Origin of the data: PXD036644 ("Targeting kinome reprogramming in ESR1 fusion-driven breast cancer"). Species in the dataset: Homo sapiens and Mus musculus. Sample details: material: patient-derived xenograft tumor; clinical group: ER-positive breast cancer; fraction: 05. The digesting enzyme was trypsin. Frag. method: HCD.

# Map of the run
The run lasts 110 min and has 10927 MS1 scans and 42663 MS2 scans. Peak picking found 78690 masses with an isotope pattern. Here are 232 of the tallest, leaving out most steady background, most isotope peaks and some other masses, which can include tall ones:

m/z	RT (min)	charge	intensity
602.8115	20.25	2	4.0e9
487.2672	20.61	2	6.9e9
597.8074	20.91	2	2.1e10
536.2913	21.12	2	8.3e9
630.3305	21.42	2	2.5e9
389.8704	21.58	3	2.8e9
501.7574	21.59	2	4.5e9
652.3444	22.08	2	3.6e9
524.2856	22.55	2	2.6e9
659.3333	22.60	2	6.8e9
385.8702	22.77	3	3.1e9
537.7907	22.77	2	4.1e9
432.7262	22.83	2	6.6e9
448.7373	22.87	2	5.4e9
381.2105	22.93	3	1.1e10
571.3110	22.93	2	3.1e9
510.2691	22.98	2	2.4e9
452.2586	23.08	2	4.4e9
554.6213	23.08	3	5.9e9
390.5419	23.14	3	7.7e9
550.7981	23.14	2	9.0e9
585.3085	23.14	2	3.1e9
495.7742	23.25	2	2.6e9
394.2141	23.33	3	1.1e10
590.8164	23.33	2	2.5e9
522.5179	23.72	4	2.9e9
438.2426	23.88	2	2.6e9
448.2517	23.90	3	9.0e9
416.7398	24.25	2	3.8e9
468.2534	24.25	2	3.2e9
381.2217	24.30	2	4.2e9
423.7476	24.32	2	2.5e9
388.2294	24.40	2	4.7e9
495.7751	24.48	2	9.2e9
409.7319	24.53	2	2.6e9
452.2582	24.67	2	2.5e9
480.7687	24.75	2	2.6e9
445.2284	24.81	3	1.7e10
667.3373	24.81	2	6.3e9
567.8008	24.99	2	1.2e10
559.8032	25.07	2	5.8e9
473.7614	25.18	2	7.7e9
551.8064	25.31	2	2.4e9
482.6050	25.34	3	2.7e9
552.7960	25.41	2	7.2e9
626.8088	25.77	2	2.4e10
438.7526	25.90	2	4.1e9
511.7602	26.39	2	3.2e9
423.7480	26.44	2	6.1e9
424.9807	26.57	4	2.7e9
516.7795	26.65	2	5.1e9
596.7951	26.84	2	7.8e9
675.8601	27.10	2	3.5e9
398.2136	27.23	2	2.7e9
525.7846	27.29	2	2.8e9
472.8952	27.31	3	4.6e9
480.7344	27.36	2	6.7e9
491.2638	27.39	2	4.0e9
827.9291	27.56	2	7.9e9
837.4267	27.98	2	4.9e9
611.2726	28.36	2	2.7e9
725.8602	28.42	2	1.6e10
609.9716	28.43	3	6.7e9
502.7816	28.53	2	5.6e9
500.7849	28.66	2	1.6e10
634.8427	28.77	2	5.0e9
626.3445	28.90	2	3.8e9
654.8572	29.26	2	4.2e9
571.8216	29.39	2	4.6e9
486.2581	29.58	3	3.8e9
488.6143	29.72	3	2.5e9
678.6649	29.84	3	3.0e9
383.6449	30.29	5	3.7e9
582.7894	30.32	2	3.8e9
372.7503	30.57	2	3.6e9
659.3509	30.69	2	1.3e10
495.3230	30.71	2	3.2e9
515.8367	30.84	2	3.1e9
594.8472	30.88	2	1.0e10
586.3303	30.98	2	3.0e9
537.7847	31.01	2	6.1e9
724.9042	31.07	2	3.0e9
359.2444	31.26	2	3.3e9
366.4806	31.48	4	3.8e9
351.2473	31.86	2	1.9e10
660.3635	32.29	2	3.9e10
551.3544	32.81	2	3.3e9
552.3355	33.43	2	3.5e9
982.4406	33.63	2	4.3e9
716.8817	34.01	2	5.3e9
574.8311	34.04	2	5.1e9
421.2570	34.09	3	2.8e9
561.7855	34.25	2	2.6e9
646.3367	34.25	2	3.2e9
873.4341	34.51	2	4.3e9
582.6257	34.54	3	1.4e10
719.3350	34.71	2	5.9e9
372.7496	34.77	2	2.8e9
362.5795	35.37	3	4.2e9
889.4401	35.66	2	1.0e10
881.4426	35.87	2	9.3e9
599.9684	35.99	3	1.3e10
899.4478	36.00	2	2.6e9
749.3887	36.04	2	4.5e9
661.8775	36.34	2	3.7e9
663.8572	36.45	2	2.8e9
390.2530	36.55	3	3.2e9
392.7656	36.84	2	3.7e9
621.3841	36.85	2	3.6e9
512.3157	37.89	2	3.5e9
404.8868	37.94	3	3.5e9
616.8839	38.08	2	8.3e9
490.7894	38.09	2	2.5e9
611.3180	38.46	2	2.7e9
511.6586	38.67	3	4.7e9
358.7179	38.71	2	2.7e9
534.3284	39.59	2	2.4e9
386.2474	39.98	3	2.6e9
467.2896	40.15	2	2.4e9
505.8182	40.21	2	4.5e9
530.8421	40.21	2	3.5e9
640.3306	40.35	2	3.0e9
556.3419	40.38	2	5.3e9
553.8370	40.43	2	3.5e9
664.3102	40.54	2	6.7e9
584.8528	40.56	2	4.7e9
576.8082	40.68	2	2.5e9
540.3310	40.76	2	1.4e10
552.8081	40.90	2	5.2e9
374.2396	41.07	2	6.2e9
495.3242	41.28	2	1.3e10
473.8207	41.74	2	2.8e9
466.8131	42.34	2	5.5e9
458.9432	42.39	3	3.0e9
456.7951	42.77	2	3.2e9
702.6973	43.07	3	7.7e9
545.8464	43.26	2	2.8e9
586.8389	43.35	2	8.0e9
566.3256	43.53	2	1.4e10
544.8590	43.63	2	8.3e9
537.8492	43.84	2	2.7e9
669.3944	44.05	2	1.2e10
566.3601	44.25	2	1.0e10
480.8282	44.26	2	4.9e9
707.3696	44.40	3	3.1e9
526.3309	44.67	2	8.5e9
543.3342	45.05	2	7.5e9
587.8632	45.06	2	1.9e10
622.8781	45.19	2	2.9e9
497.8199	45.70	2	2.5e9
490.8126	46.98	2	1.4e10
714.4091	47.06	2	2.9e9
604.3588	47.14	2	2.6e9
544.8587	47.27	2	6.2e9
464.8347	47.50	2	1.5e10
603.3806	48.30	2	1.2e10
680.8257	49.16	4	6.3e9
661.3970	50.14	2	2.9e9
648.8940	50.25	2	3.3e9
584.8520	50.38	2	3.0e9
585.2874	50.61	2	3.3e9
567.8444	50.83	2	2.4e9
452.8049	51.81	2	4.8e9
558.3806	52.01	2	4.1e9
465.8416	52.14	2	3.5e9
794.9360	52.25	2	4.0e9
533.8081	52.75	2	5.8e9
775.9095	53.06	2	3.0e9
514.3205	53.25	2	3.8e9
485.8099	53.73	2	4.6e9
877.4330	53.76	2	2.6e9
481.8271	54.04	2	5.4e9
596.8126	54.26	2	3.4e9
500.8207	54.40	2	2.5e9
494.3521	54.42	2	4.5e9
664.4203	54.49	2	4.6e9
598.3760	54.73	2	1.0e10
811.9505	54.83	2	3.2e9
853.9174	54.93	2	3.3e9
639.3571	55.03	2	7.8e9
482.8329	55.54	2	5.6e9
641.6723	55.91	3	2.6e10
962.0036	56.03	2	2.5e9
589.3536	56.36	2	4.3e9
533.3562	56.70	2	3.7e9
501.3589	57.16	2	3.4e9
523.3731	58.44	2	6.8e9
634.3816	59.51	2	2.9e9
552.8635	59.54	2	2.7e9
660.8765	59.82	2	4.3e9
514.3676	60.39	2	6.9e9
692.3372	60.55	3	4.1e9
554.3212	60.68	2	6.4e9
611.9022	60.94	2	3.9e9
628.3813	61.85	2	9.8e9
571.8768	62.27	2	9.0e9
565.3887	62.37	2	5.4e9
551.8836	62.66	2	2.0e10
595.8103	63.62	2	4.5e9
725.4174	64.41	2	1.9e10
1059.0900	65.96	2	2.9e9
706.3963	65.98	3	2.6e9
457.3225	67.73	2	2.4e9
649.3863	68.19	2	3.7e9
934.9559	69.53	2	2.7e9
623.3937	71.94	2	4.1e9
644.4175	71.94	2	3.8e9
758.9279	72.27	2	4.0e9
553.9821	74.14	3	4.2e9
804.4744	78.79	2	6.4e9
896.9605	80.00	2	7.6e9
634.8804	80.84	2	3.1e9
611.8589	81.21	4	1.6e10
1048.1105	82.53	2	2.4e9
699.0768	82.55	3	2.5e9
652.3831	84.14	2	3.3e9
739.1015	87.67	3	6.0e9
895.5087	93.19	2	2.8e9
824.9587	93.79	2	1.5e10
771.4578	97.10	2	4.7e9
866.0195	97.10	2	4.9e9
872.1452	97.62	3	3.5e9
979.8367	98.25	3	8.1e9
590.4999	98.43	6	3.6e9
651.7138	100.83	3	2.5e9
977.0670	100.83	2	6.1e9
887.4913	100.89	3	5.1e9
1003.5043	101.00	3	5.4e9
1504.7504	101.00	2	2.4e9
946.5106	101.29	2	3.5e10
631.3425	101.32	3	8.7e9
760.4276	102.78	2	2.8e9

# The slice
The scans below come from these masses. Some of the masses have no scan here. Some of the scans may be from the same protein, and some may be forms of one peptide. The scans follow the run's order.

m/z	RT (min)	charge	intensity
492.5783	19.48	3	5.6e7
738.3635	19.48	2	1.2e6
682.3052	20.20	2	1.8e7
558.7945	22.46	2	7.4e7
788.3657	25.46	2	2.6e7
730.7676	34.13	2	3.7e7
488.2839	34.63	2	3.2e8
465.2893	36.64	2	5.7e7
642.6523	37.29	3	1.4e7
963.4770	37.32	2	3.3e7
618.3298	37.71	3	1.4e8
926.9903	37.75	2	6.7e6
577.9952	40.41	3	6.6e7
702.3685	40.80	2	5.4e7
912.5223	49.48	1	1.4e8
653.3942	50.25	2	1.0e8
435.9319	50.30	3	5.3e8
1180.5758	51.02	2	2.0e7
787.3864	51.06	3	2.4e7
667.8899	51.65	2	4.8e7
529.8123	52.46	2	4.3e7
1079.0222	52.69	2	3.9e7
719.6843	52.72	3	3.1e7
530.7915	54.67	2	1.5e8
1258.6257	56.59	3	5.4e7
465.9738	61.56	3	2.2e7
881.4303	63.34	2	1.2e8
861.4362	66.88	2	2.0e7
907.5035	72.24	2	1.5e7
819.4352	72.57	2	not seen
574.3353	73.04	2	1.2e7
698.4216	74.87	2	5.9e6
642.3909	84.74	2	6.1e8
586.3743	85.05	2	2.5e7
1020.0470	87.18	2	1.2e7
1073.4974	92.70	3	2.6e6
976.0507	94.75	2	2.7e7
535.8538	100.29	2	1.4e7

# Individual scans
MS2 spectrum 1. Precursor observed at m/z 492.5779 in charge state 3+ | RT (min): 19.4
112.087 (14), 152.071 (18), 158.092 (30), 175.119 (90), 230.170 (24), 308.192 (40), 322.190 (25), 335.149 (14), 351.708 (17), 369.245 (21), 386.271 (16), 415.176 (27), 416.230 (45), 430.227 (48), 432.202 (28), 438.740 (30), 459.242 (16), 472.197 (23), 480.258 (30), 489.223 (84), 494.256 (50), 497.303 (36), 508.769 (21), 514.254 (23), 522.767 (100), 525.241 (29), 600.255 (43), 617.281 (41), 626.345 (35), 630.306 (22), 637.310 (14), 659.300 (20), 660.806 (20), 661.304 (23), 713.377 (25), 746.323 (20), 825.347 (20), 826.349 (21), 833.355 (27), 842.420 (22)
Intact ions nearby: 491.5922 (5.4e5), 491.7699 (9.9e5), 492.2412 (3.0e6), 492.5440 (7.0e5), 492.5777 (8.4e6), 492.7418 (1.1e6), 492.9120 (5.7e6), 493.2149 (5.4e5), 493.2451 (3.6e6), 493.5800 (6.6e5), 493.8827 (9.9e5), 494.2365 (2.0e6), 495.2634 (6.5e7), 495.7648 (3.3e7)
Interpretation: [+229.1629]-RQESEQGPC[+57.0215]R
Confidence: confident, 99%
Protein: Insulin-like growth factor-binding protein 5 (IGFBP5, P24593)
Peak labels:
- b7^2, 522.767
- y1, 175.119
- y4, 489.223
- b6^2, 494.256
- b5^2, 430.227
- y5-17, 600.255
- y5, 617.281
- b2-17, 497.303
- b3-17, 626.345
- y1-17, 158.092
- y3, 432.202
- y7, 833.355
- y3-17, 415.176
- b4-17, 713.377
- b3^2, 322.190
- tag ion, 230.170
- y4-17, 472.197
- b7-17^2, 514.254
- b5-17, 842.420
- y6, 746.323
- b1, 386.271
- imm R-17, 112.087
- y2, 335.149

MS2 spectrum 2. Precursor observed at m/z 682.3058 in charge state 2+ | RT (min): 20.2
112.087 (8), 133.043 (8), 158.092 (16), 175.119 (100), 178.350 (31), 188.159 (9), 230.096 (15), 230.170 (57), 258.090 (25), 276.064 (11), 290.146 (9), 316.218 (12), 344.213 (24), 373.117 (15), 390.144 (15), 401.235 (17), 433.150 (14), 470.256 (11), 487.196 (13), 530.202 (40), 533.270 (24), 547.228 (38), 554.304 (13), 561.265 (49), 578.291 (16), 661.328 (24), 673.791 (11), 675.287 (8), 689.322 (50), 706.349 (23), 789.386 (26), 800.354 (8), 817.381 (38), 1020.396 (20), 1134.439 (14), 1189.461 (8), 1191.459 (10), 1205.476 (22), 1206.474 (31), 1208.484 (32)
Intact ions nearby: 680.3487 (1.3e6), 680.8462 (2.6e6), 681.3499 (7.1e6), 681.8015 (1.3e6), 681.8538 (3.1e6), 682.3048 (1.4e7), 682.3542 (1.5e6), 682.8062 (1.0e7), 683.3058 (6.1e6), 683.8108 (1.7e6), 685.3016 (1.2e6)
Interpretation: [+229.1629]-NGC[+57.0215]QQPC[+57.0215]DR
Confidence: confident, 99%
Protein: C-Maf-inducing protein (CMIP, Q8IY22)
Peak labels:
- y1, 175.119
- tag ion, 230.170
- b4, 689.322
- b3, 561.265
- y4-17, 530.202
- y4, 547.228
- b5, 817.381
- a5, 789.386
- int(PC[+57.0215]), 258.090
- a3, 533.270
- b1, 344.213
- a4, 661.328
- y8, 1020.396
- b2, 401.235
- y1-17, 158.092
- int(PC[+57.0215]D), 373.117
- int(PC[+57.0215]-28), 230.096
- y3-17, 433.150
- a1, 316.218
- int(C[+57.0215]D), 276.064
- precursor-17^2, 673.791
- y2, 290.146
- b5-17, 800.354
- imm C(cam), 133.043
- y5, 675.287
- imm R-17, 112.087

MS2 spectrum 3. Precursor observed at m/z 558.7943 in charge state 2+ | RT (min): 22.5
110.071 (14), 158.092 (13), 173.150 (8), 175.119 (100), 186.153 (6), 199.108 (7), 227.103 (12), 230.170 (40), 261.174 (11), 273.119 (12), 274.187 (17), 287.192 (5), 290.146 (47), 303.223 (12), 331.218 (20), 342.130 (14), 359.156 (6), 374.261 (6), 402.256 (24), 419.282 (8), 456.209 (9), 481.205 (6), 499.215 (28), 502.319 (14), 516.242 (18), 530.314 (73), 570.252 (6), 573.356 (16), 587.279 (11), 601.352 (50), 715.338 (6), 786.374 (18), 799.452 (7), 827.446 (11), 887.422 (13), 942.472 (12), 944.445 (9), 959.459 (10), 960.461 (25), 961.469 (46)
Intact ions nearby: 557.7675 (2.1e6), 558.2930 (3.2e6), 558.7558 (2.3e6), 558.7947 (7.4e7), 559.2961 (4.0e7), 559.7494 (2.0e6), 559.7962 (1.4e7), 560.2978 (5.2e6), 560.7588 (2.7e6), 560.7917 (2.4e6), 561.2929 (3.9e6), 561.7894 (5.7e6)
Interpretation: [+229.1629]-TAQAPEDR
Confidence: confident, 99%
Protein: Dynamin-binding protein (DNMBP, Q6XZF7)
Peak labels:
- y1, 175.119
- b3, 530.314
- b4, 601.352
- y2, 290.146
- tag ion, 230.170
- y4-17, 499.215
- b2, 402.256
- b1, 331.218
- y7, 786.374
- y4, 516.242
- a4, 573.356
- int(PED), 342.130
- a3, 502.319
- y1-17, 158.092
- int(PE), 227.103
- b7, 942.472
- a1, 303.223
- y2-17, 273.119
- b6, 827.446
- y5, 587.279
- int(PE-28), 199.108
- a6, 799.452
- a2, 374.261
- y5-17, 570.252
- y6, 715.338

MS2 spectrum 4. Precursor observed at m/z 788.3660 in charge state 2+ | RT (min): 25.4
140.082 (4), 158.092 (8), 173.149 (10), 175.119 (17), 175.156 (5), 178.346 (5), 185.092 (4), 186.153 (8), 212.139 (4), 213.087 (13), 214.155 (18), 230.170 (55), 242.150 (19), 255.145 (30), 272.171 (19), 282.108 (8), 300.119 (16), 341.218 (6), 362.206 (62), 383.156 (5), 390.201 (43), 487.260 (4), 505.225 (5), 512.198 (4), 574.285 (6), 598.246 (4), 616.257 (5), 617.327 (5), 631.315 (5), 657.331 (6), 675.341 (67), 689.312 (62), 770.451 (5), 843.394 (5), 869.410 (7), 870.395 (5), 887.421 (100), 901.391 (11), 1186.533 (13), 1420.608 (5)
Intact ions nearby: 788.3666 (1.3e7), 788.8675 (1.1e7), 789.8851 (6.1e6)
Interpretation: [+229.1629]-C[+57.0215]PSDPDSTSQPR
Confidence: confident, 99%
Protein: Dynamin-binding protein (DNMBP, Q6XZF7)
Peak labels:
- y8, 887.421
- y6, 675.341
- b4, 689.312
- a1, 362.206
- tag ion, 230.170
- b1, 390.201
- y2-17, 255.145
- y2, 272.171
- y1, 175.119
- int(PSD), 300.119
- int(DP), 213.087
- y11, 1186.533
- b6, 901.391
- y1-17, 158.092
- int(PSD-18), 282.108
- y8-18, 869.410
- y6-18, 657.331
- b3, 574.285
- int(PDSTSQ), 616.257
- y8-17, 870.395
- int(PSDPD), 512.198
- int(PS), 185.092

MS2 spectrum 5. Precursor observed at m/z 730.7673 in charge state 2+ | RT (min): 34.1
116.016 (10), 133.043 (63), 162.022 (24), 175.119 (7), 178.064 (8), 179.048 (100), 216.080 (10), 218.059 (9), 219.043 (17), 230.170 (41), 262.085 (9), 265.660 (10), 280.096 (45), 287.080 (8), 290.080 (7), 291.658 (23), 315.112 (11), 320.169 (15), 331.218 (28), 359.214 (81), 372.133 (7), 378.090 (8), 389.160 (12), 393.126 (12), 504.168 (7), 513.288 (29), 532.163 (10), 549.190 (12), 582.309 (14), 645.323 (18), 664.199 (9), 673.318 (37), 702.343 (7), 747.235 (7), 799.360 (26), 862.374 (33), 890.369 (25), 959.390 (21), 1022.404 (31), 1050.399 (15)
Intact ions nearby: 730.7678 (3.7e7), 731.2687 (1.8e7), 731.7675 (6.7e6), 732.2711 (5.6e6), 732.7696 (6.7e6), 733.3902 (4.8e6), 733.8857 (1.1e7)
Interpretation: [+229.1629]-EPGC[+57.0215]GC[+57.0215]C[+57.0215]MTC[+57.0215]
Confidence: confident, 99%
Protein: Insulin-like growth factor-binding protein 5 (IGFBP5, P24593)
Peak labels:
- y1, 179.048
- b1, 359.214
- imm C(cam), 133.043
- y2, 280.096
- tag ion, 230.170
- b4, 673.318
- a6, 862.374
- a7, 1022.404
- b3, 513.288
- a1, 331.218
- b6, 890.369
- a4, 645.323
- b7, 1050.399
- y3-18, 393.126
- int(PGC[+57.0215]), 315.112
- int(PGC[+57.0215]GC[+57.0215]), 532.163
- int(GC[+57.0215]), 218.059
- y2-18, 262.085
- int(C[+57.0215]GC[+57.0215]), 378.090
- int(PGC[+57.0215]G), 372.133

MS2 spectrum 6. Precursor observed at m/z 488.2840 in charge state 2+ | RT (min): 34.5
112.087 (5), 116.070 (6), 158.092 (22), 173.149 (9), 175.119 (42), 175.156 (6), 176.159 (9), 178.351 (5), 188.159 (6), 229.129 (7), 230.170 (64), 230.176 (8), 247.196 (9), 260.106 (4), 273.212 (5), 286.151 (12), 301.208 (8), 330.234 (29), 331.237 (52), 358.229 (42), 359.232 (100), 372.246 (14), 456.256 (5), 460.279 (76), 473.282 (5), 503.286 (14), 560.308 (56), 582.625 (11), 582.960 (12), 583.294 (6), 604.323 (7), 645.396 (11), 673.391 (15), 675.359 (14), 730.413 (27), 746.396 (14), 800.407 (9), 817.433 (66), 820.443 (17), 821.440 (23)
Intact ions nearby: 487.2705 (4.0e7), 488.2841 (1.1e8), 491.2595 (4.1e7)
Interpretation: [+229.1629]-AAMGLGAR
Confidence: confident, 99%
Protein: 2-hydroxyacyl-CoA lyase 2 (ILVBL, A1L0T0)
Peak labels:
- tag ion, 230.170
- b4, 560.308
- y1, 175.119
- b6, 730.413
- y1-17, 158.092
- b5, 673.391
- b3, 503.286
- y7, 675.359
- b2, 372.246
- y3-17, 286.151
- a5, 645.396
- b1, 301.208
- y6, 604.323
- y2-17, 229.129
- y5-17, 456.256
- y5, 473.282
- a1, 273.212
- imm R-17, 112.087
- int(AMG), 260.106

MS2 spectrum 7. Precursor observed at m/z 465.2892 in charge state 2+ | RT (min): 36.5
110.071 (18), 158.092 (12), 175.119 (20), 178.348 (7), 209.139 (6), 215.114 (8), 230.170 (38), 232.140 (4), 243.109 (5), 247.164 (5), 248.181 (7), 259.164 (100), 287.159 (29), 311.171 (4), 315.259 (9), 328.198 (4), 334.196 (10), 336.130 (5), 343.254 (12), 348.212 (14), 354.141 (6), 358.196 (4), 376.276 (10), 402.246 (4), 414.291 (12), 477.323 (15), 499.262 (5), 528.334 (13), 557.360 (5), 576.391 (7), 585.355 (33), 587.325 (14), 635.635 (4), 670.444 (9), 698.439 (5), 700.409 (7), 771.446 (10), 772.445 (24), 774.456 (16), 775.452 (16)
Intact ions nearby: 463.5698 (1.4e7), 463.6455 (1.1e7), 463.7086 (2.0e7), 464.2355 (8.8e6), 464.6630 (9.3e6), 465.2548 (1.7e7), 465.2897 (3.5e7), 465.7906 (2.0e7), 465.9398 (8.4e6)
Interpretation: [+229.1629]-LANGLGR
Confidence: confident, 99%
Protein: Interferon regulatory factor 2-binding protein 1 (IRF2BP1, Q8IU81)
Peak labels:
- tag ion, 230.170
- b4, 585.355
- y1, 175.119
- y6, 587.325
- b3, 528.334
- b1, 343.254
- y1-17, 158.092
- b2, 414.291
- a1, 315.259
- a5, 670.444
- y2-17, 215.114
- b5, 698.439
- int(ANG), 243.109
- a4, 557.360
- y5-17, 499.262
- y3-17, 328.198
- y4, 402.246
- y2, 232.140

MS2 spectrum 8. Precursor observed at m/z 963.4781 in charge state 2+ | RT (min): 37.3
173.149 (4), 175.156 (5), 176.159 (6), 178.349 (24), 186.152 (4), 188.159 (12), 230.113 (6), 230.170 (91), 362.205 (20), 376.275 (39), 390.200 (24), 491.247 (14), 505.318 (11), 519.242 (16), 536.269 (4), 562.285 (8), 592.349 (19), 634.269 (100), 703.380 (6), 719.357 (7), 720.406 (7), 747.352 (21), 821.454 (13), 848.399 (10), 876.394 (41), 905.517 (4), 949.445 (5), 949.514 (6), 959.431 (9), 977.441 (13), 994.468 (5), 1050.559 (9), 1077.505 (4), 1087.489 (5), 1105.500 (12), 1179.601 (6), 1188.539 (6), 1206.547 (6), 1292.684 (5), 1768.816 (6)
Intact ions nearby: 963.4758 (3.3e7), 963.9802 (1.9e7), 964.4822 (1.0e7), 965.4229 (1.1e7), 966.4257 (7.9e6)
Interpretation: [+229.1629]-C[+57.0215]EDLETQTQSEK[+229.1629]
Confidence: confident, 99%
Protein: Podocalyxin (PODXL, O00592)
Peak labels:
- b3, 634.269
- tag ion, 230.170
- b5, 876.394
- y1, 376.275
- b1, 390.200
- b4, 747.352
- a1, 362.205
- y3, 592.349
- b2, 519.242
- a2, 491.247
- b6, 977.441
- y5, 821.454
- b7, 1105.500
- y2, 505.318
- a5, 848.399
- y7, 1050.559
- b6-18, 959.431
- y4, 720.406
- a4, 719.357
- y4-17, 703.380
- b8, 1206.547
- int(TQ), 230.113
- y8, 1179.601
- y6, 949.514
- b8-18, 1188.539
- y9, 1292.684
- b7-18, 1087.489
- a6, 949.445
- a7, 1077.505

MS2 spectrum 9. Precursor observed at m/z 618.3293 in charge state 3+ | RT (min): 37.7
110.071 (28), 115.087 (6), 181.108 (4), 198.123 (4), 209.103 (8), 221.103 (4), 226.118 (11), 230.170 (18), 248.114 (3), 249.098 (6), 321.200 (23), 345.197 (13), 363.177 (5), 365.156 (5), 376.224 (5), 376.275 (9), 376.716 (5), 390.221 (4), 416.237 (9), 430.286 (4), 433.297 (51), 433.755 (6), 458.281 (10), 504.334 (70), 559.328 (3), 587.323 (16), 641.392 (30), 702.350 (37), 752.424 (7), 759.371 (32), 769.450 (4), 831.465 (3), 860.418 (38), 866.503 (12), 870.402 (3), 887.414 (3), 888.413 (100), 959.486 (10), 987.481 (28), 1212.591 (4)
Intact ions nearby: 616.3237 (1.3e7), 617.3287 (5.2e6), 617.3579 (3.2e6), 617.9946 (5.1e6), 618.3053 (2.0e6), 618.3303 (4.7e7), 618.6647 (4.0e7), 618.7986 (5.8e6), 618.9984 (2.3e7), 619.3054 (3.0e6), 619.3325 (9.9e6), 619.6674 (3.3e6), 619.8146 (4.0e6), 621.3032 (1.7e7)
Interpretation: [+229.1629]-DLEDGEVPQHAGK[+229.1629]
Confidence: confident, 99%
Protein: Bromodomain-containing protein 3 (BRD3, Q15059)
Peak labels:
- b6, 888.413
- y3, 504.334
- y2, 433.297
- a6, 860.418
- b4, 702.350
- b5, 759.371
- y4, 641.392
- b7, 987.481
- imm H, 110.071
- y4^2, 321.200
- tag ion, 230.170
- b3, 587.323
- b1, 345.197
- y6, 866.503
- int(PQ), 226.118
- b2, 458.281
- a7, 959.486
- y1, 376.275
- int(HA), 209.103
- y5-17, 752.424
- y6^2, 433.755
- int(PQH), 363.177
- y5-17^2, 376.716
- int(PQ-28), 198.123
- b9, 1212.591
- y5, 769.450
- int(HA-28), 181.108
- a2, 430.286
- a3, 559.328
- b6-18, 870.402

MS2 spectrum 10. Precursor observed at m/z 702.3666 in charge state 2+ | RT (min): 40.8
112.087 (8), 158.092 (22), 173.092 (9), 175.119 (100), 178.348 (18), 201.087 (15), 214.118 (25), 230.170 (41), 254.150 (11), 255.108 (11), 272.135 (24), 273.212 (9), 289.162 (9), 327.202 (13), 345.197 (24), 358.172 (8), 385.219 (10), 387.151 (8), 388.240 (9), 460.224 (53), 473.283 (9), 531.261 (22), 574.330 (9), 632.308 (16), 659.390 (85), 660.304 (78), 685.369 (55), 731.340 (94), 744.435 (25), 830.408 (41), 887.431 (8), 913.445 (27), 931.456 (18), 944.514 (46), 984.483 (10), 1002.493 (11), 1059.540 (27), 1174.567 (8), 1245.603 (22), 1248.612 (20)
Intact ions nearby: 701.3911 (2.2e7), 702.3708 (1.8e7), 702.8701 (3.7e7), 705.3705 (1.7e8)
Interpretation: [+229.1629]-DDAEAVTALNR
Confidence: confident, 99%
Protein: TBC1 domain family member 8B (TBC1D8B, Q0IIM8)
Peak labels:
- y1, 175.119
- b5, 731.340
- b4, 660.304
- b2, 460.224
- y9, 944.514
- tag ion, 230.170
- b6, 830.408
- b7-18, 913.445
- y10, 1059.540
- y7, 744.435
- b1, 345.197
- y2-17, 272.135
- b3, 531.261
- y1-17, 158.092
- b7, 931.456
- a4, 632.308
- int(AE), 201.087
- b8, 1002.493
- b8-18, 984.483
- y3-17, 385.219
- y4, 473.283
- y5, 574.330
- int(TA), 173.092
- y2, 289.162
- imm R-17, 112.087
- int(DAEA), 387.151

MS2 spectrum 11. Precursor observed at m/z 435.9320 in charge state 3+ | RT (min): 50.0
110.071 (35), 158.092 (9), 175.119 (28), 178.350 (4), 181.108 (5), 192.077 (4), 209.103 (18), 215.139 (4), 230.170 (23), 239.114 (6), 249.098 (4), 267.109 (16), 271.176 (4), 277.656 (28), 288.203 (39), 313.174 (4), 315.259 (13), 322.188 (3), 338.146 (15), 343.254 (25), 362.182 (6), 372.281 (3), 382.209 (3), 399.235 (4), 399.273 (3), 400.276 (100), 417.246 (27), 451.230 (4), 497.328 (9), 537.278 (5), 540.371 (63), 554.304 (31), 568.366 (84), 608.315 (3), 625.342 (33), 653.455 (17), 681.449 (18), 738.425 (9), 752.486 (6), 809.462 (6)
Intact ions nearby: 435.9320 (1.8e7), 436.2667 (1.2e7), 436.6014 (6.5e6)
Interpretation: [+229.1629]-LGPALAHELR
Confidence: confident, 99%
Protein: Methanethiol oxidase (SELENBP1, Q13228) (or a close relative)
Peak labels:
- b2, 400.276
- b4, 568.366
- a4, 540.371
- y2, 288.203
- imm H, 110.071
- y5, 625.342
- y4, 554.304
- y4^2, 277.656
- y1, 175.119
- y3, 417.246
- b1, 343.254
- tag ion, 230.170
- int(AH), 209.103
- b5, 681.449
- a5, 653.455
- int(HE), 267.109
- int(AHE), 338.146
- a1, 315.259
- y6, 738.425
- b3, 497.328
- y1-17, 158.092
- b6, 752.486
- int(HE-28), 239.114
- y7, 809.462
- y4-17, 537.278
- int(AH-28), 181.108
- y2-17, 271.176
- y5^2, 313.174
- int(HE-18), 249.098
- y3-18, 399.235
- int(LAHE), 451.230
- a2, 372.281
- int(LAH), 322.188
- y5-17, 608.315

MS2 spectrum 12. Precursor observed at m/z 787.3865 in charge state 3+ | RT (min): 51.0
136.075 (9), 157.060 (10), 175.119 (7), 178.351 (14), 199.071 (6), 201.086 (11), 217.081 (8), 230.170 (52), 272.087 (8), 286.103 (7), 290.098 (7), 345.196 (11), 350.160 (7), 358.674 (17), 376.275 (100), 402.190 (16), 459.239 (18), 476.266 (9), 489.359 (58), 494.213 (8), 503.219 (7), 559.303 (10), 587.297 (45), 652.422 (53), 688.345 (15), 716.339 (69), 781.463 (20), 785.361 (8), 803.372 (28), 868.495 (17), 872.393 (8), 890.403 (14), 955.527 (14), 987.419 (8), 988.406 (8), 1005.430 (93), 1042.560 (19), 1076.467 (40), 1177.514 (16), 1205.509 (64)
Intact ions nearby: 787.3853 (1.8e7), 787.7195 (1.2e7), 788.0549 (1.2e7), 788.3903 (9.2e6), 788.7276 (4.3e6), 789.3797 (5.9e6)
Interpretation: [+229.1629]-DNQESSDAELSSSEYIK[+229.1629]
Confidence: confident, 99%
Protein: Chromosome alignment-maintaining phosphoprotein 1 (CHAMP1, Q96JM3)
Peak labels:
- y1, 376.275
- b7, 1005.430
- b4, 716.339
- b9, 1205.509
- y2, 489.359
- y3, 652.422
- tag ion, 230.170
- b3, 587.297
- b8, 1076.467
- b5, 803.372
- y4, 781.463
- y7, 1042.560
- b2, 459.239
- y5, 868.495
- a9, 1177.514
- a4, 688.345
- y6, 955.527
- b6, 890.403
- int(AE), 201.086
- b1, 345.196
- a3, 559.303
- imm Y, 136.075
- int(SSD-18), 272.087
- b5-18, 785.361
- b7-18, 987.419
- b7-17, 988.406
- int(ES), 217.081
- b6-18, 872.393
- int(SSD), 290.098
- int(ES-18), 199.071

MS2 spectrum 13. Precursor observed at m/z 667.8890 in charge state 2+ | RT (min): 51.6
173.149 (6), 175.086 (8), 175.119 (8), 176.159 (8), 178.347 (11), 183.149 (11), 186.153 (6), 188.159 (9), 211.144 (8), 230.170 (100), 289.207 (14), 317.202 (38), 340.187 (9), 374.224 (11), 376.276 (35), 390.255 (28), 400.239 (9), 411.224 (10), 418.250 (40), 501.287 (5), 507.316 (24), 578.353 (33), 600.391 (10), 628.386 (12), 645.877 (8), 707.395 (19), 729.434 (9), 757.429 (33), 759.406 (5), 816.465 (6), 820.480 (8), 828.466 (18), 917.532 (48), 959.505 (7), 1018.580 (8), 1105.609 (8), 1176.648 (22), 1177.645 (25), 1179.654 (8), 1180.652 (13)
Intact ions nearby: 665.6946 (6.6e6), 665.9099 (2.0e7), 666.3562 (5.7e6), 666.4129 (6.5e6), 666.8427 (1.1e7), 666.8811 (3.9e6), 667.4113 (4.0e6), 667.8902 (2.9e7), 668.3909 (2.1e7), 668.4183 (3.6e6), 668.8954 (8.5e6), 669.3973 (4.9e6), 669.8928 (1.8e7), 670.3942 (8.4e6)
Interpretation: [+229.1629]-STPLEAMK[+229.1629]
Confidence: confident, 99%
Protein: Methanethiol oxidase (SELENBP1, Q13228)
Peak labels:
- tag ion, 230.170
- y6, 917.532
- b2, 418.250
- b1, 317.202
- y1, 376.276
- y3, 578.353
- b5, 757.429
- a2, 390.255
- y2, 507.316
- y4, 707.395
- b6, 828.466
- a1, 289.207
- b4, 628.386
- int(PL-28), 183.149
- int(PLEA), 411.224
- a4, 600.391
- int(PLE), 340.187
- b2-18, 400.239
- a5, 729.434
- y7, 1018.580
- int(PL), 211.144
- y5, 820.480
- b7, 959.505

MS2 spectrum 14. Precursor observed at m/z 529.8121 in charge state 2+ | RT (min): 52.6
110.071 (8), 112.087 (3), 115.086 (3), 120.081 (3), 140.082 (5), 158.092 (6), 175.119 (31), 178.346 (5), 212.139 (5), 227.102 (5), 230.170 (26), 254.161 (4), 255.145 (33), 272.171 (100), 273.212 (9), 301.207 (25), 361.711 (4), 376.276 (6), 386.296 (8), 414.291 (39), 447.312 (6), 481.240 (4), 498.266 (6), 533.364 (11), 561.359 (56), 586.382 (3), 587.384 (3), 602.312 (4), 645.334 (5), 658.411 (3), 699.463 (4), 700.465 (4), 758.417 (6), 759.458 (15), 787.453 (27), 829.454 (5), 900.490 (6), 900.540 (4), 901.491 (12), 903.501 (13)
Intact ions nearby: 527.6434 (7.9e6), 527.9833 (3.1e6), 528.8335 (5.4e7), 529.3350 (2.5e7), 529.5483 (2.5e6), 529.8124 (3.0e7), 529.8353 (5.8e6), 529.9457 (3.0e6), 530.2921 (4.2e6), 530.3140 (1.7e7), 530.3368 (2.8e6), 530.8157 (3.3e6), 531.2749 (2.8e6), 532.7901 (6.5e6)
Interpretation: [+229.1629]-ALFPEPR
Confidence: confident, 99%
Protein: Chromosome alignment-maintaining phosphoprotein 1 (CHAMP1, Q96JM3)
Peak labels:
- y2, 272.171
- b3, 561.359
- b2, 414.291
- y2-17, 255.145
- y1, 175.119
- b5, 787.453
- tag ion, 230.170
- b1, 301.207
- a5, 759.458
- a3, 533.364
- a1, 273.212
- a2, 386.296
- y4, 498.266
- y1-17, 158.092
- y6, 758.417
- int(PE), 227.102
- y5, 645.334
- y2-18, 254.161
- y4-17, 481.240
- imm F, 120.081
- imm R-17, 112.087
- b4, 658.411

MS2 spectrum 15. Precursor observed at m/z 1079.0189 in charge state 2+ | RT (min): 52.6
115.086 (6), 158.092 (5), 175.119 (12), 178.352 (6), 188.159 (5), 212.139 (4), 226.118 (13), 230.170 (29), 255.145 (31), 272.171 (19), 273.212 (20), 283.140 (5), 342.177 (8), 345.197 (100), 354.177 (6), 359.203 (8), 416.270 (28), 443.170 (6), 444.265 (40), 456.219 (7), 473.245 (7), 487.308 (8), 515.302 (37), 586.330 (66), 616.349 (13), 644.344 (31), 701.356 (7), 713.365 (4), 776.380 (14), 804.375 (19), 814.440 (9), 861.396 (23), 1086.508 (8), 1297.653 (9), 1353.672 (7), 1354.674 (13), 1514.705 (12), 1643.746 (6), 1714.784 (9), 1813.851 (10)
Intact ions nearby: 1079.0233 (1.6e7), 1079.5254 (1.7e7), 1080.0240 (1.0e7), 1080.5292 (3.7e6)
Interpretation: [+229.1629]-DVAEC[+57.0215]GPQQELDLNSPR
Confidence: confident, 99%
Protein: Mini-chromosome maintenance complex-binding protein (MCMBP, Q9BTE3)
Peak labels:
- b1, 345.197
- y5, 586.330
- b2, 444.265
- b3, 515.302
- y2-17, 255.145
- b4, 644.344
- tag ion, 230.170
- a2, 416.270
- b6, 861.396
- y2, 272.171
- b5, 804.375
- a5, 776.380
- int(PQ), 226.118
- a4, 616.349
- y1, 175.119
- y7, 814.440
- a3, 487.308
- b8, 1086.508
- y3, 359.203
- y3-17, 342.177
- y4, 473.245
- y6, 701.356
- y4-17, 456.219
- y12, 1353.672
- int(PQQ), 354.177
- int(C[+57.0215]GPQ), 443.170
- int(GPQ), 283.140
- y1-17, 158.092

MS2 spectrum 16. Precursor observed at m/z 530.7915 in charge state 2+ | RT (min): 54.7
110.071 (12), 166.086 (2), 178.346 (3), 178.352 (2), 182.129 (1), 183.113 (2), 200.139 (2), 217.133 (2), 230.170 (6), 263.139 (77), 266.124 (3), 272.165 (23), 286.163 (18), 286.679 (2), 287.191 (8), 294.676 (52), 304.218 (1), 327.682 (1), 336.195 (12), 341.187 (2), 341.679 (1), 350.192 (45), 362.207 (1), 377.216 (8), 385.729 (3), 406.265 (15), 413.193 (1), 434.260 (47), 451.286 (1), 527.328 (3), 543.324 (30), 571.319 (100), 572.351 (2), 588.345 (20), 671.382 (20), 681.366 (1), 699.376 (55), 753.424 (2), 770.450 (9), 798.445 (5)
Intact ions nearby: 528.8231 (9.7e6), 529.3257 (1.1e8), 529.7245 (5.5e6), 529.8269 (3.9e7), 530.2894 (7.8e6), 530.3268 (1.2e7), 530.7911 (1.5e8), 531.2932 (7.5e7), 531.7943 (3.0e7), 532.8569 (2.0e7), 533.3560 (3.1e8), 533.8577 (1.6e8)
Interpretation: [+229.1629]-GFHQVPF
Confidence: confident, 98%
Protein: Glutamine--tRNA ligase (QARS1, P47897)
Peak labels:
- b3, 571.319
- y2, 263.139
- b4, 699.376
- b2, 434.260
- b4^2, 350.192
- a3, 543.324
- a4, 671.382
- a2, 406.265
- imm H, 110.071
- a5, 770.450
- b1, 287.191
- tag ion, 230.170
- b5, 798.445
- int(HQ), 266.124
- y1, 166.086
- b4-18^2, 341.187
- b4-17^2, 341.679
- y3, 362.207
- int(FHQ), 413.193
- b4-18, 681.366

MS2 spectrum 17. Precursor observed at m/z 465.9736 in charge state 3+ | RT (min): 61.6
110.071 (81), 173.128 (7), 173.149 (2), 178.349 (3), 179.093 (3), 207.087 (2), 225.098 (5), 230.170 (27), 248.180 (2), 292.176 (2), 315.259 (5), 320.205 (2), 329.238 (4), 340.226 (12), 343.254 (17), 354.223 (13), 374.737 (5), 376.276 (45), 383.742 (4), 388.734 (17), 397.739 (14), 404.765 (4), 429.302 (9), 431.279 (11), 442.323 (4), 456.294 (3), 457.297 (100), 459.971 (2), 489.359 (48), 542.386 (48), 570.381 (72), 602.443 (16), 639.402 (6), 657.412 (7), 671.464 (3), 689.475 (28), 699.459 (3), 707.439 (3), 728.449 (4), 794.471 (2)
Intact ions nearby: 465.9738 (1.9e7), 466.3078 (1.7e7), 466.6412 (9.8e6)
Interpretation: [+229.1629]-LNIHSIIK[+229.1629]
Confidence: confident, 99%
Protein: Dynamin-binding protein (DNMBP, Q6XZF7)
Peak labels:
- b2, 457.297
- imm H, 110.071
- b3, 570.381
- a3, 542.386
- y2, 489.359
- y1, 376.276
- y4, 689.475
- tag ion, 230.170
- b1, 343.254
- b5-18^2, 388.734
- y3, 602.443
- b5^2, 397.739
- b4^2, 354.223
- a2, 429.302
- a1, 315.259
- int(HS), 225.098
- y5-18^2, 404.765
- b4, 707.439
- y4-18, 671.464
- precursor-18^3, 459.971
- int(HS-18), 207.087
- b5, 794.471

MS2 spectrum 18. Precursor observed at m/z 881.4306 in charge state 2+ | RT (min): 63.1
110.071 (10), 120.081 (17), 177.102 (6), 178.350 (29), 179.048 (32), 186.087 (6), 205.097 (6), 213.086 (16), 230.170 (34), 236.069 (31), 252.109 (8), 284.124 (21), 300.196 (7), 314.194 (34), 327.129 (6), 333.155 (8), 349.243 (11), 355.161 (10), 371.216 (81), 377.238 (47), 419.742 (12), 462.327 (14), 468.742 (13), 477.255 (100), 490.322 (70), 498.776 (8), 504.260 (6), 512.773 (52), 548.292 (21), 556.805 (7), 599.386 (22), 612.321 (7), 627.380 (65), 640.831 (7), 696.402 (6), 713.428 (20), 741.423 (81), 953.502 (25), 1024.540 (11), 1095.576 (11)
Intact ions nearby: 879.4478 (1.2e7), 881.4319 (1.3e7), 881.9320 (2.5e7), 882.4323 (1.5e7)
Interpretation: [+229.1629]-FLHNPDAAQGFVGC[+57.0215]
Confidence: confident, 99%
Protein: Methanethiol oxidase (SELENBP1, Q13228)
Peak labels:
- b4, 741.423
- b2, 490.322
- b3, 627.380
- b7^2, 512.773
- b1, 377.238
- tag ion, 230.170
- y1, 179.048
- y2, 236.069
- b6, 953.502
- a3, 599.386
- int(PDA), 284.124
- b8^2, 548.292
- a4, 713.428
- imm F, 120.081
- int(PD), 213.086
- a2, 462.327
- b7, 1024.540
- a1, 349.243
- b8, 1095.576
- imm H, 110.071
- int(PDAA), 355.161
- int(HN), 252.109
- int(QGF), 333.155
- b10^2, 640.831
- b9^2, 612.321
- int(GF), 205.097
- int(NPD), 327.129
- int(QG), 186.087
- int(GF-28), 177.102
- b7-17^2, 504.260

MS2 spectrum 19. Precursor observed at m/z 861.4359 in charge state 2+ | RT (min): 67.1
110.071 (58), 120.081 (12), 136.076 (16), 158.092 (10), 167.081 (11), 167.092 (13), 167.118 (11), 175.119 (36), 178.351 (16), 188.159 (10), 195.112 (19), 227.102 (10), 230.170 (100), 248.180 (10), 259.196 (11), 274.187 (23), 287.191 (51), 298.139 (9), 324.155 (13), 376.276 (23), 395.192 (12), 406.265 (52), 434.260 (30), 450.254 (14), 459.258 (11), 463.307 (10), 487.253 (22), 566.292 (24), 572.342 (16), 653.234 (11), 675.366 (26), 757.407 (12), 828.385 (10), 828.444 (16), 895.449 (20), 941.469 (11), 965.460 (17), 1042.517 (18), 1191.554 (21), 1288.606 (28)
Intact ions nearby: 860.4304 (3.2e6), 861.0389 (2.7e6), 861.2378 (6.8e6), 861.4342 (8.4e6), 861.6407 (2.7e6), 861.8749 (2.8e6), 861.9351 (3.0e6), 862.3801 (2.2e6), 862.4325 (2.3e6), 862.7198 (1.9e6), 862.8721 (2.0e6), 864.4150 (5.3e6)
Interpretation: [+229.1629]-GFPPEAINNFC[+57.0215]AR
Confidence: confident, 99%
Protein: Glutamine--tRNA ligase (QARS1, P47897)
Peak labels:
- tag ion, 230.170
- a2, 406.265
- b1, 287.191
- y1, 175.119
- b2, 434.260
- y11, 1288.606
- y10, 1191.554
- y8, 965.460
- b6, 828.444
- int(PPE), 324.155
- int(PPEA), 395.192
- imm F, 120.081
- b5, 757.407
- a1, 259.196
- y1-17, 158.092
- int(PEA), 298.139

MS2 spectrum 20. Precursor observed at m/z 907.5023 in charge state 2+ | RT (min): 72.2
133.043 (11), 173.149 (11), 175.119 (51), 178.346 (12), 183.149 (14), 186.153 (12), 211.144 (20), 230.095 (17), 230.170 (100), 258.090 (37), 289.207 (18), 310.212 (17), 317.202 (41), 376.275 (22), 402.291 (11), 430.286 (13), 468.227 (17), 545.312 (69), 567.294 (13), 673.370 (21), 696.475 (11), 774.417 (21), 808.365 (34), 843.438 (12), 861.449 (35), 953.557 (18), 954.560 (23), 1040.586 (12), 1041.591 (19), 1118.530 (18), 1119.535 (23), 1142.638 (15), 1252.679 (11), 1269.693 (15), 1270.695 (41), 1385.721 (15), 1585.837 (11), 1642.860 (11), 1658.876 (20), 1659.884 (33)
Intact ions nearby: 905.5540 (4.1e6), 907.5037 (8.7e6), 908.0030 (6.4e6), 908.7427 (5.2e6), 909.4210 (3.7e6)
Interpretation: [+229.1629]-SLDQTSPC[+57.0215]PLVLVR
Confidence: confident, 99%
Protein: Dynamin-binding protein (DNMBP, Q6XZF7)
Peak labels:
- tag ion, 230.170
- b3, 545.312
- y1, 175.119
- b1, 317.202
- int(PC[+57.0215]), 258.090
- b6, 861.449
- b8 13C, 1119.535
- b4, 673.370
- b5, 774.417
- int(PL), 211.144
- b8, 1118.530
- a1, 289.207
- y8, 953.557
- int(PC[+57.0215]PL), 468.227
- int(PLV), 310.212
- int(PC[+57.0215]-28), 230.095
- y11, 1269.693
- int(PL-28), 183.149
- b2, 430.286
- int(PC[+57.0215]PLV), 567.294
- y9, 1040.586
- b6-18, 843.438
- y6, 696.475
- imm C(cam), 133.043
- a2, 402.291
- y11-17, 1252.679

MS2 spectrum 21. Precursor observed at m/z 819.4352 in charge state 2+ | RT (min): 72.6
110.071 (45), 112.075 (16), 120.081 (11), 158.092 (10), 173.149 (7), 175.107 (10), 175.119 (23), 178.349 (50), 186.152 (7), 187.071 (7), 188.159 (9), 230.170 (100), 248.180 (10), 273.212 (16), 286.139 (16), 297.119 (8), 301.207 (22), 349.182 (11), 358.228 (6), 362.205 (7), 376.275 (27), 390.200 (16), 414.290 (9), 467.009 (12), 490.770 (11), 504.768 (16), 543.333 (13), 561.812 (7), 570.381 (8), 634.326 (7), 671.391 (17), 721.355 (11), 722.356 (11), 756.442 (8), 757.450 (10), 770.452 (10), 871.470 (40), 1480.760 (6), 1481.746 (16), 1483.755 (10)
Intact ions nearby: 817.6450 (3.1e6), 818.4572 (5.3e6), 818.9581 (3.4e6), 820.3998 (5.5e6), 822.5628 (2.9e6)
Interpretation: [+229.1629]-ALEQVFGSVESSR
Confidence: confident, 99%
Protein: Paraneoplastic antigen Ma1 (PNMA1, Q8ND90)
Peak labels:
- tag ion, 230.170
- y1, 175.119
- b1, 301.207
- b4, 671.391
- a1, 273.212
- b3, 543.333
- y3, 349.182
- imm F, 120.081
- b5, 770.452
- y1-17, 158.092
- b2, 414.290

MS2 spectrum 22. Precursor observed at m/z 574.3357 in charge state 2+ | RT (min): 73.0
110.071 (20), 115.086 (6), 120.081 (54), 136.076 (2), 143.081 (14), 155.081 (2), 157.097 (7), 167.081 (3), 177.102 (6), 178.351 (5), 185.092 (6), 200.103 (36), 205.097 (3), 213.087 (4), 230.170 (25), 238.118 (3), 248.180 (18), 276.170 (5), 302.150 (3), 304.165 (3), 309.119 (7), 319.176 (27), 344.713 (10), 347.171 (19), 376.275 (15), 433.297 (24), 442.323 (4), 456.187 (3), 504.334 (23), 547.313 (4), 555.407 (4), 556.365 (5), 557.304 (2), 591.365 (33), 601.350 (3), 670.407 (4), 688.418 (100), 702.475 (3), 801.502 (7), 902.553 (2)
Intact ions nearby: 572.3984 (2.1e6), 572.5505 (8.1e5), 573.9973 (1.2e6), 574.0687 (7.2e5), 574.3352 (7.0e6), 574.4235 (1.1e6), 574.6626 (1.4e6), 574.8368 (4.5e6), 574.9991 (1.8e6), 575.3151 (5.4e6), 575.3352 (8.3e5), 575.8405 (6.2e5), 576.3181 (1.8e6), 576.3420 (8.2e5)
Interpretation: unassigned

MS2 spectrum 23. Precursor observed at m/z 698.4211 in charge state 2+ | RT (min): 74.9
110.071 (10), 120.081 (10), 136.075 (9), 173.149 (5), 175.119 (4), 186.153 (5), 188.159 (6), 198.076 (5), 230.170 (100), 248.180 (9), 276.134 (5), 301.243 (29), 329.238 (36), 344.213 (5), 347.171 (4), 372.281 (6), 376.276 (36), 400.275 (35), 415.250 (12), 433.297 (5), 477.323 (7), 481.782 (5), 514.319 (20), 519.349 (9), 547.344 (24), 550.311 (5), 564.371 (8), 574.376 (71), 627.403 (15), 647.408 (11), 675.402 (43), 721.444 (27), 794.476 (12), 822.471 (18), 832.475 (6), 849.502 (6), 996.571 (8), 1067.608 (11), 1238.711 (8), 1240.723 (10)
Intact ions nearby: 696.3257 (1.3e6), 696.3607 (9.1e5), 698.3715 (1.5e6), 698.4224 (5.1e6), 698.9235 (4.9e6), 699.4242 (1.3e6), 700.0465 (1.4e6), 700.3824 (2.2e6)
Interpretation: [+229.1629]-VAFQFPTK[+229.1629]
Confidence: confident, 99%
Protein: Cell division cycle-associated 7-like protein (CDCA7L, Q96GN5)
Peak labels:
- tag ion, 230.170
- y3, 574.376
- b4, 675.402
- y1, 376.276
- b1, 329.238
- b2, 400.275
- a1, 301.243
- y4, 721.444
- b3, 547.344
- b5, 822.471
- a5, 794.476
- y7, 1067.608
- a4, 647.408
- imm F, 120.081
- a3, 519.349
- y6, 996.571
- y2, 477.323
- a2, 372.281
- y5, 849.502
- y5-17, 832.475
- int(FQ), 276.134
- int(AFQ), 347.171

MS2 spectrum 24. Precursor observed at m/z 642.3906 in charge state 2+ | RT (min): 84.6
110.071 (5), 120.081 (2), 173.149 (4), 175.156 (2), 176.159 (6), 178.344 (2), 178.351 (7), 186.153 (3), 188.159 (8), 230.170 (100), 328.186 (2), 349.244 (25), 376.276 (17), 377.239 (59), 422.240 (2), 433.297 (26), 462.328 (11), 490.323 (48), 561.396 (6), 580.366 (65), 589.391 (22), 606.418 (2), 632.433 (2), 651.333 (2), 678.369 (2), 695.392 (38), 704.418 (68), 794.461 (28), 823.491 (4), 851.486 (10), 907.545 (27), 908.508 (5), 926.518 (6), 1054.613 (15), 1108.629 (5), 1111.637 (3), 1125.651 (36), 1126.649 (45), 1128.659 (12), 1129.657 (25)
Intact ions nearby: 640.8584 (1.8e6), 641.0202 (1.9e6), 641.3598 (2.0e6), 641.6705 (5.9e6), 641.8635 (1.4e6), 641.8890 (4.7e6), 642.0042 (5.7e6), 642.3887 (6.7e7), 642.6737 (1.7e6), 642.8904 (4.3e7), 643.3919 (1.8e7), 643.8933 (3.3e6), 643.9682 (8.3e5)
Interpretation: [+229.1629]-FLVDFGK[+229.1629]
Confidence: confident, 99%
Protein: Methanethiol oxidase (SELENBP1, Q13228) (or a close relative)
Peak labels:
- tag ion, 230.170
- b4, 704.418
- y3, 580.366
- b1, 377.239
- b2, 490.323
- y4, 695.392
- y5, 794.461
- y6, 907.545
- y2, 433.297
- a1, 349.244
- b3, 589.391
- y1, 376.276
- a2, 462.328
- b5, 851.486
- a3, 561.396
- b6, 908.508
- a5, 823.491
- imm F, 120.081
- y4-17, 678.369
- int(LVD), 328.186

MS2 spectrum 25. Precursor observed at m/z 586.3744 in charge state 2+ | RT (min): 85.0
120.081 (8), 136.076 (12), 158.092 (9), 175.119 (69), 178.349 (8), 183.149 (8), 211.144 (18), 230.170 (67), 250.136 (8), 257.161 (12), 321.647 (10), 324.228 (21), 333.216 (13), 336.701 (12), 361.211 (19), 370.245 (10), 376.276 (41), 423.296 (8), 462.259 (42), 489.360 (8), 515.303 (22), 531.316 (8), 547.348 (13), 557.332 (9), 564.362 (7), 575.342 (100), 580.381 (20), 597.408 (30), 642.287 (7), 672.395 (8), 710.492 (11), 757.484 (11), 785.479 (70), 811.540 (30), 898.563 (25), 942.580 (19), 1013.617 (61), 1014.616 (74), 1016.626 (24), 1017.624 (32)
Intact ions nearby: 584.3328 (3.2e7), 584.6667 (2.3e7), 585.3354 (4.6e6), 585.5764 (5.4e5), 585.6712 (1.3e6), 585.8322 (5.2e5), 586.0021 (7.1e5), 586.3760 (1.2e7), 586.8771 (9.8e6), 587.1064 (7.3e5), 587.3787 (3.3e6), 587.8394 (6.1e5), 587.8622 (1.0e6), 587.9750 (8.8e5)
Interpretation: [+229.1629]-MTIPLLVR
Confidence: confident, 99%
Protein: Lon protease homolog 2, peroxisomal (LONP2, Q86WA8)
Peak labels:
- b3, 575.342
- b5, 785.479
- y1, 175.119
- tag ion, 230.170
- b2, 462.259
- y5, 597.408
- y7, 811.540
- b6, 898.563
- int(IPL), 324.228
- y5-17, 580.381
- b1, 361.211
- int(IP), 211.144
- a3, 547.348
- a1, 333.216
- y2-17, 257.161
- a5, 757.484
- y6, 710.492
- y3-17, 370.245
- y1-17, 158.092
- b3-18, 557.332
- int(IP-28), 183.149
- b4, 672.395
- int(PLLV), 423.296

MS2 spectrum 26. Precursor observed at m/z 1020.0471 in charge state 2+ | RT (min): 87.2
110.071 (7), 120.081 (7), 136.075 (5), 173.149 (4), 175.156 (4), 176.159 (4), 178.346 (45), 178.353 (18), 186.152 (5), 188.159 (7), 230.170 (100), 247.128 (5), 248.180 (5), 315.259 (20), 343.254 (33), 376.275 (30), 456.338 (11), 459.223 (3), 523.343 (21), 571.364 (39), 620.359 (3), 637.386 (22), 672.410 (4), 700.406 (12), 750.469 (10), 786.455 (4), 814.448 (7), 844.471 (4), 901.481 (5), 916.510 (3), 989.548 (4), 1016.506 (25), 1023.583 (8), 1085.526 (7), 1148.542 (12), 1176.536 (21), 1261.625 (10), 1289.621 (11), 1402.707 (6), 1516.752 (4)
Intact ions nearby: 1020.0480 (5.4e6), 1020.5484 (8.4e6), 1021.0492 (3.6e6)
Interpretation: [+229.1629]-LLDENSDC[+57.0215]LINFK[+229.1629]
Confidence: confident, 99%
Protein: TBC1 domain family member 8B (TBC1D8B, Q0IIM8)
Peak labels:
- tag ion, 230.170
- b3, 571.364
- b1, 343.254
- y1, 376.275
- b7, 1016.506
- y3, 637.386
- y2, 523.343
- b8, 1176.536
- a1, 315.259
- a8, 1148.542
- b4, 700.406
- b2, 456.338
- b9, 1289.621
- y4, 750.469
- a9, 1261.625
- y6, 1023.583
- b5, 814.448
- imm F, 120.081
- b10, 1402.707
- b6, 901.481
- a4, 672.410
- a5, 786.455
- b11, 1516.752
- y3-17, 620.359

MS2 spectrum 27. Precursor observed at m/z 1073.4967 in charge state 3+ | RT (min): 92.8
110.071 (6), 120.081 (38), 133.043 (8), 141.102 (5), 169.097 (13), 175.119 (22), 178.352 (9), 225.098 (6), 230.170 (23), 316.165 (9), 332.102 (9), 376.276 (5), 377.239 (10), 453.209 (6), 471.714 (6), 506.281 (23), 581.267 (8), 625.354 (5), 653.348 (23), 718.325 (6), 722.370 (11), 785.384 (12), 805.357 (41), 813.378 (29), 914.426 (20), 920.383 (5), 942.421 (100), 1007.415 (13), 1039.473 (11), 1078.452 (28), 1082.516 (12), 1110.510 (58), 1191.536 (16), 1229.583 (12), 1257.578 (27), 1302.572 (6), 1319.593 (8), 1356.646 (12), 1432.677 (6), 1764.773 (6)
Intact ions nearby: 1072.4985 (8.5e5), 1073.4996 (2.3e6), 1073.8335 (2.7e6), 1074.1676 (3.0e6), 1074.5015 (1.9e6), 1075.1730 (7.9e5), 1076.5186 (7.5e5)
Interpretation: [+229.1629]-FEFC[+57.0215]EPAFVVGNC[+57.0215]LQIASDSHQYDR
Confidence: confident, 99%
Protein: Protein-L-isoaspartate O-methyltransferase domain-containing protein 1 (PCMTD1, Q96MG8)
Peak labels:
- b5, 942.421
- b7, 1110.510
- y6, 805.357
- imm F, 120.081
- b4, 813.378
- y9, 1078.452
- b8, 1257.578
- b3, 653.348
- b2, 506.281
- tag ion, 230.170
- y1, 175.119
- a5, 914.426
- y10, 1191.536
- y8, 1007.415
- int(PA), 169.097
- a8, 1229.583
- b9, 1356.646
- a4, 785.384
- a7, 1082.516
- b6, 1039.473
- b1, 377.239
- int(GNC[+57.0215]), 332.102
- int(PAF), 316.165
- imm C(cam), 133.043
- y4, 581.267
- y11, 1319.593
- imm H, 110.071
- y3, 453.209
- int(SH), 225.098
- y11-17, 1302.572
- y12, 1432.677
- y5, 718.325
- y7, 920.383
- int(PA-28), 141.102
- a3, 625.354

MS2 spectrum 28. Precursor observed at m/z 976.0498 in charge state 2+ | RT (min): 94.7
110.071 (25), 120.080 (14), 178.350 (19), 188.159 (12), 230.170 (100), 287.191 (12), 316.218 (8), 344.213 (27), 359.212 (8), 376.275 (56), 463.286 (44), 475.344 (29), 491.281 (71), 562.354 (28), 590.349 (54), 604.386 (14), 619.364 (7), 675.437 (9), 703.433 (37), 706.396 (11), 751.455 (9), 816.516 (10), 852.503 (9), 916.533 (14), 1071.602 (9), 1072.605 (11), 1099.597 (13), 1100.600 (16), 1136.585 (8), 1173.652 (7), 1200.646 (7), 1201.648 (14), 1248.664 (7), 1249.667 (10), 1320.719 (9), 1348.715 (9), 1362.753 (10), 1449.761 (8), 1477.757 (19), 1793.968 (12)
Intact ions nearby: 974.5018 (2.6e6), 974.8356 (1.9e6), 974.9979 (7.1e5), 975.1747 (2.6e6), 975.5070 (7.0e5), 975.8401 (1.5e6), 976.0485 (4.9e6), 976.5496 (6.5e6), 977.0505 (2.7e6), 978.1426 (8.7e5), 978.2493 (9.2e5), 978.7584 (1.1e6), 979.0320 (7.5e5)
Interpretation: [+229.1629]-GGFVLLD[-18.0106]GETFEVK[+229.1629]
Confidence: leaning, 80%
Not ruled out: [+229.1629]-GGFVLLDGE[-18.0106]TFEVK[+229.1629] (doubtful, 5%)
The doubt is over which residue is modified.
Protein: Methanethiol oxidase (SELENBP1, Q13228)
Peak labels (best match):
- tag ion, 230.170
- b3, 491.281
- y1, 376.275
- b4, 590.349
- a3, 463.286
- b5, 703.433
- y2, 475.344
- a4, 562.354
- b2, 344.213
- b9 13C, 1100.600
- y3, 604.386
- imm F, 120.080
- b9, 1099.597
- b1, 287.191
- a9 13C, 1072.605
- b6, 816.516
- y9 13C, 1249.667
- a9, 1071.602
- y4, 751.455
- a5, 675.437
- y5, 852.503
- a2, 316.218
- b10, 1200.646
- y9, 1248.664

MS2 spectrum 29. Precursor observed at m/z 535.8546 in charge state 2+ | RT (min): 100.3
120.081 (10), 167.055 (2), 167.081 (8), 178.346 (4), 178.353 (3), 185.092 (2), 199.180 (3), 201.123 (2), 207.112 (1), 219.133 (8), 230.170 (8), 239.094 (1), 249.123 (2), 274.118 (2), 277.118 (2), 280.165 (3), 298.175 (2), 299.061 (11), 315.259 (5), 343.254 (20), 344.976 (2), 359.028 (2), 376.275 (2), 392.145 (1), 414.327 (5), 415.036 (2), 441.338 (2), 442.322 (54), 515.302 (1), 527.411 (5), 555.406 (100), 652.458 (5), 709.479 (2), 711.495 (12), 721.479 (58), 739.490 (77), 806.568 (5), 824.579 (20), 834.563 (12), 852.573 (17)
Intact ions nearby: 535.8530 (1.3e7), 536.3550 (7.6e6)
Interpretation: [+229.1629]-LVLPSLIS
Confidence: confident, 99%
Protein: Methanethiol oxidase (SELENBP1, Q13228)
Peak labels:
- b3, 555.406
- b5, 739.490
- b5-18, 721.479
- b2, 442.322
- b1, 343.254
- a6, 824.579
- b6, 852.573
- a5, 711.495
- b6-18, 834.563
- tag ion, 230.170
- int(PS-18), 167.081
- y2, 219.133
- a2, 414.327
- b4, 652.458
- a1, 315.259
- a3, 527.411
- int(LPS-18), 280.165
- int(PS), 185.092
- y2-18, 201.123
- int(LPS), 298.175

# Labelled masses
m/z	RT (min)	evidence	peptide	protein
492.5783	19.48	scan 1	[+229.1629]-RQESEQGPC[+57.0215]R	IGFBP5
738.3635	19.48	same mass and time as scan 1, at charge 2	[+229.1629]-RQESEQGPC[+57.0215]R	IGFBP5
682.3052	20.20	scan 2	[+229.1629]-NGC[+57.0215]QQPC[+57.0215]DR	CMIP
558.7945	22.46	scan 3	[+229.1629]-TAQAPEDR	DNMBP
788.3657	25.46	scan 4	[+229.1629]-C[+57.0215]PSDPDSTSQPR	DNMBP
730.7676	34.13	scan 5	[+229.1629]-EPGC[+57.0215]GC[+57.0215]C[+57.0215]MTC[+57.0215]	IGFBP5
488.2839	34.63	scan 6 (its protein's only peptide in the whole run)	[+229.1629]-AAMGLGAR	ILVBL (rests on one peptide)
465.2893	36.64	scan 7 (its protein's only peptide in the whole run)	[+229.1629]-LANGLGR	IRF2BP1 (rests on one peptide)
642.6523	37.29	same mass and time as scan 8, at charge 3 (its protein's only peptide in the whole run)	[+229.1629]-C[+57.0215]EDLETQTQSEK[+229.1629]	PODXL (rests on one peptide)
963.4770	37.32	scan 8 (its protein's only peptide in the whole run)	[+229.1629]-C[+57.0215]EDLETQTQSEK[+229.1629]	PODXL (rests on one peptide)
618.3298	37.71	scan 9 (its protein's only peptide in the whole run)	[+229.1629]-DLEDGEVPQHAGK[+229.1629]	BRD3 (rests on one peptide)
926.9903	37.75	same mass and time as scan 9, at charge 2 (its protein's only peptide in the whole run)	[+229.1629]-DLEDGEVPQHAGK[+229.1629]	BRD3 (rests on one peptide)
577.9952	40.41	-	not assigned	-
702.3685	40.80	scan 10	[+229.1629]-DDAEAVTALNR	TBC1D8B
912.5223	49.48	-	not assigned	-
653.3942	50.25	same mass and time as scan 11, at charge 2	[+229.1629]-LGPALAHELR	SELENBP1 (or a close relative)
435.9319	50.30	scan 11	[+229.1629]-LGPALAHELR	SELENBP1 (or a close relative)
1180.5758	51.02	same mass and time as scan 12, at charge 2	[+229.1629]-DNQESSDAELSSSEYIK[+229.1629]	CHAMP1
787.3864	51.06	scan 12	[+229.1629]-DNQESSDAELSSSEYIK[+229.1629]	CHAMP1
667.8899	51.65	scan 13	[+229.1629]-STPLEAMK[+229.1629]	SELENBP1
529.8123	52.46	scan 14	[+229.1629]-ALFPEPR	CHAMP1
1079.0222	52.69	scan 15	[+229.1629]-DVAEC[+57.0215]GPQQELDLNSPR	MCMBP
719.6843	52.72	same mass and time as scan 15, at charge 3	[+229.1629]-DVAEC[+57.0215]GPQQELDLNSPR	MCMBP
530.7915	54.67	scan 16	[+229.1629]-GFHQVPF	QARS1
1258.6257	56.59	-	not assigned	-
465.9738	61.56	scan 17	[+229.1629]-LNIHSIIK[+229.1629]	DNMBP
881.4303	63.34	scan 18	[+229.1629]-FLHNPDAAQGFVGC[+57.0215]	SELENBP1
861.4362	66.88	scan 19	[+229.1629]-GFPPEAINNFC[+57.0215]AR	QARS1
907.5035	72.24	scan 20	[+229.1629]-SLDQTSPC[+57.0215]PLVLVR	DNMBP
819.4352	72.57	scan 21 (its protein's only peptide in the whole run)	[+229.1629]-ALEQVFGSVESSR	PNMA1 (rests on one peptide)
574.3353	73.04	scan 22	not assigned	-
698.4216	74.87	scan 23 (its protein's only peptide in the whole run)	[+229.1629]-VAFQFPTK[+229.1629]	CDCA7L (rests on one peptide)
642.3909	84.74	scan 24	[+229.1629]-FLVDFGK[+229.1629]	SELENBP1 (or a close relative)
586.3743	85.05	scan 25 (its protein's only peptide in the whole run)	[+229.1629]-MTIPLLVR	LONP2 (rests on one peptide)
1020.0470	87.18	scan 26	[+229.1629]-LLDENSDC[+57.0215]LINFK[+229.1629]	TBC1D8B
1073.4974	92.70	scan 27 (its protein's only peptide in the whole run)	[+229.1629]-FEFC[+57.0215]EPAFVVGNC[+57.0215]LQIASDSHQYDR	PCMTD1 (rests on one peptide)
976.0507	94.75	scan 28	[+229.1629]-GGFVLLD[-18.0106]GETFEVK[+229.1629] (site uncertain)	SELENBP1
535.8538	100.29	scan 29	[+229.1629]-LVLPSLIS	SELENBP1

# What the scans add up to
- Scans 1 and 5: 2 peptides of Insulin-like growth factor-binding protein 5 (IGFBP5, P24593). These scans cover residues 50-59 and 184-193 of its 272 residues.
- Scans 3, 4, 17 and 20: 4 peptides of Dynamin-binding protein (DNMBP, Q6XZF7). These scans cover residues 684-697, 992-999, 1434-1445 and 1496-1503 of its 1577 residues.
- Scans 10 and 26: 2 peptides of TBC1 domain family member 8B (TBC1D8B, Q0IIM8). These scans cover residues 698-708 and 869-881 of its 1120 residues.
- Scans 11, 13, 18, 24, 28 and 29: 6 peptides of Methanethiol oxidase (SELENBP1, Q13228). These scans cover residues 13-20, 94-101, 161-174, 255-268, 442-448 and 451-460 of its 472 residues. 2 of the peptides could also come from a close relative.
- Scans 12 and 14: 2 peptides of Chromosome alignment-maintaining phosphoprotein 1 (CHAMP1, Q96JM3). These scans cover residues 549-555 and 622-638 of its 812 residues.
- Scans 16 and 19: 2 peptides of Glutamine--tRNA ligase (QARS1, P47897). These scans cover residues 526-538 and 602-608 of its 775 residues.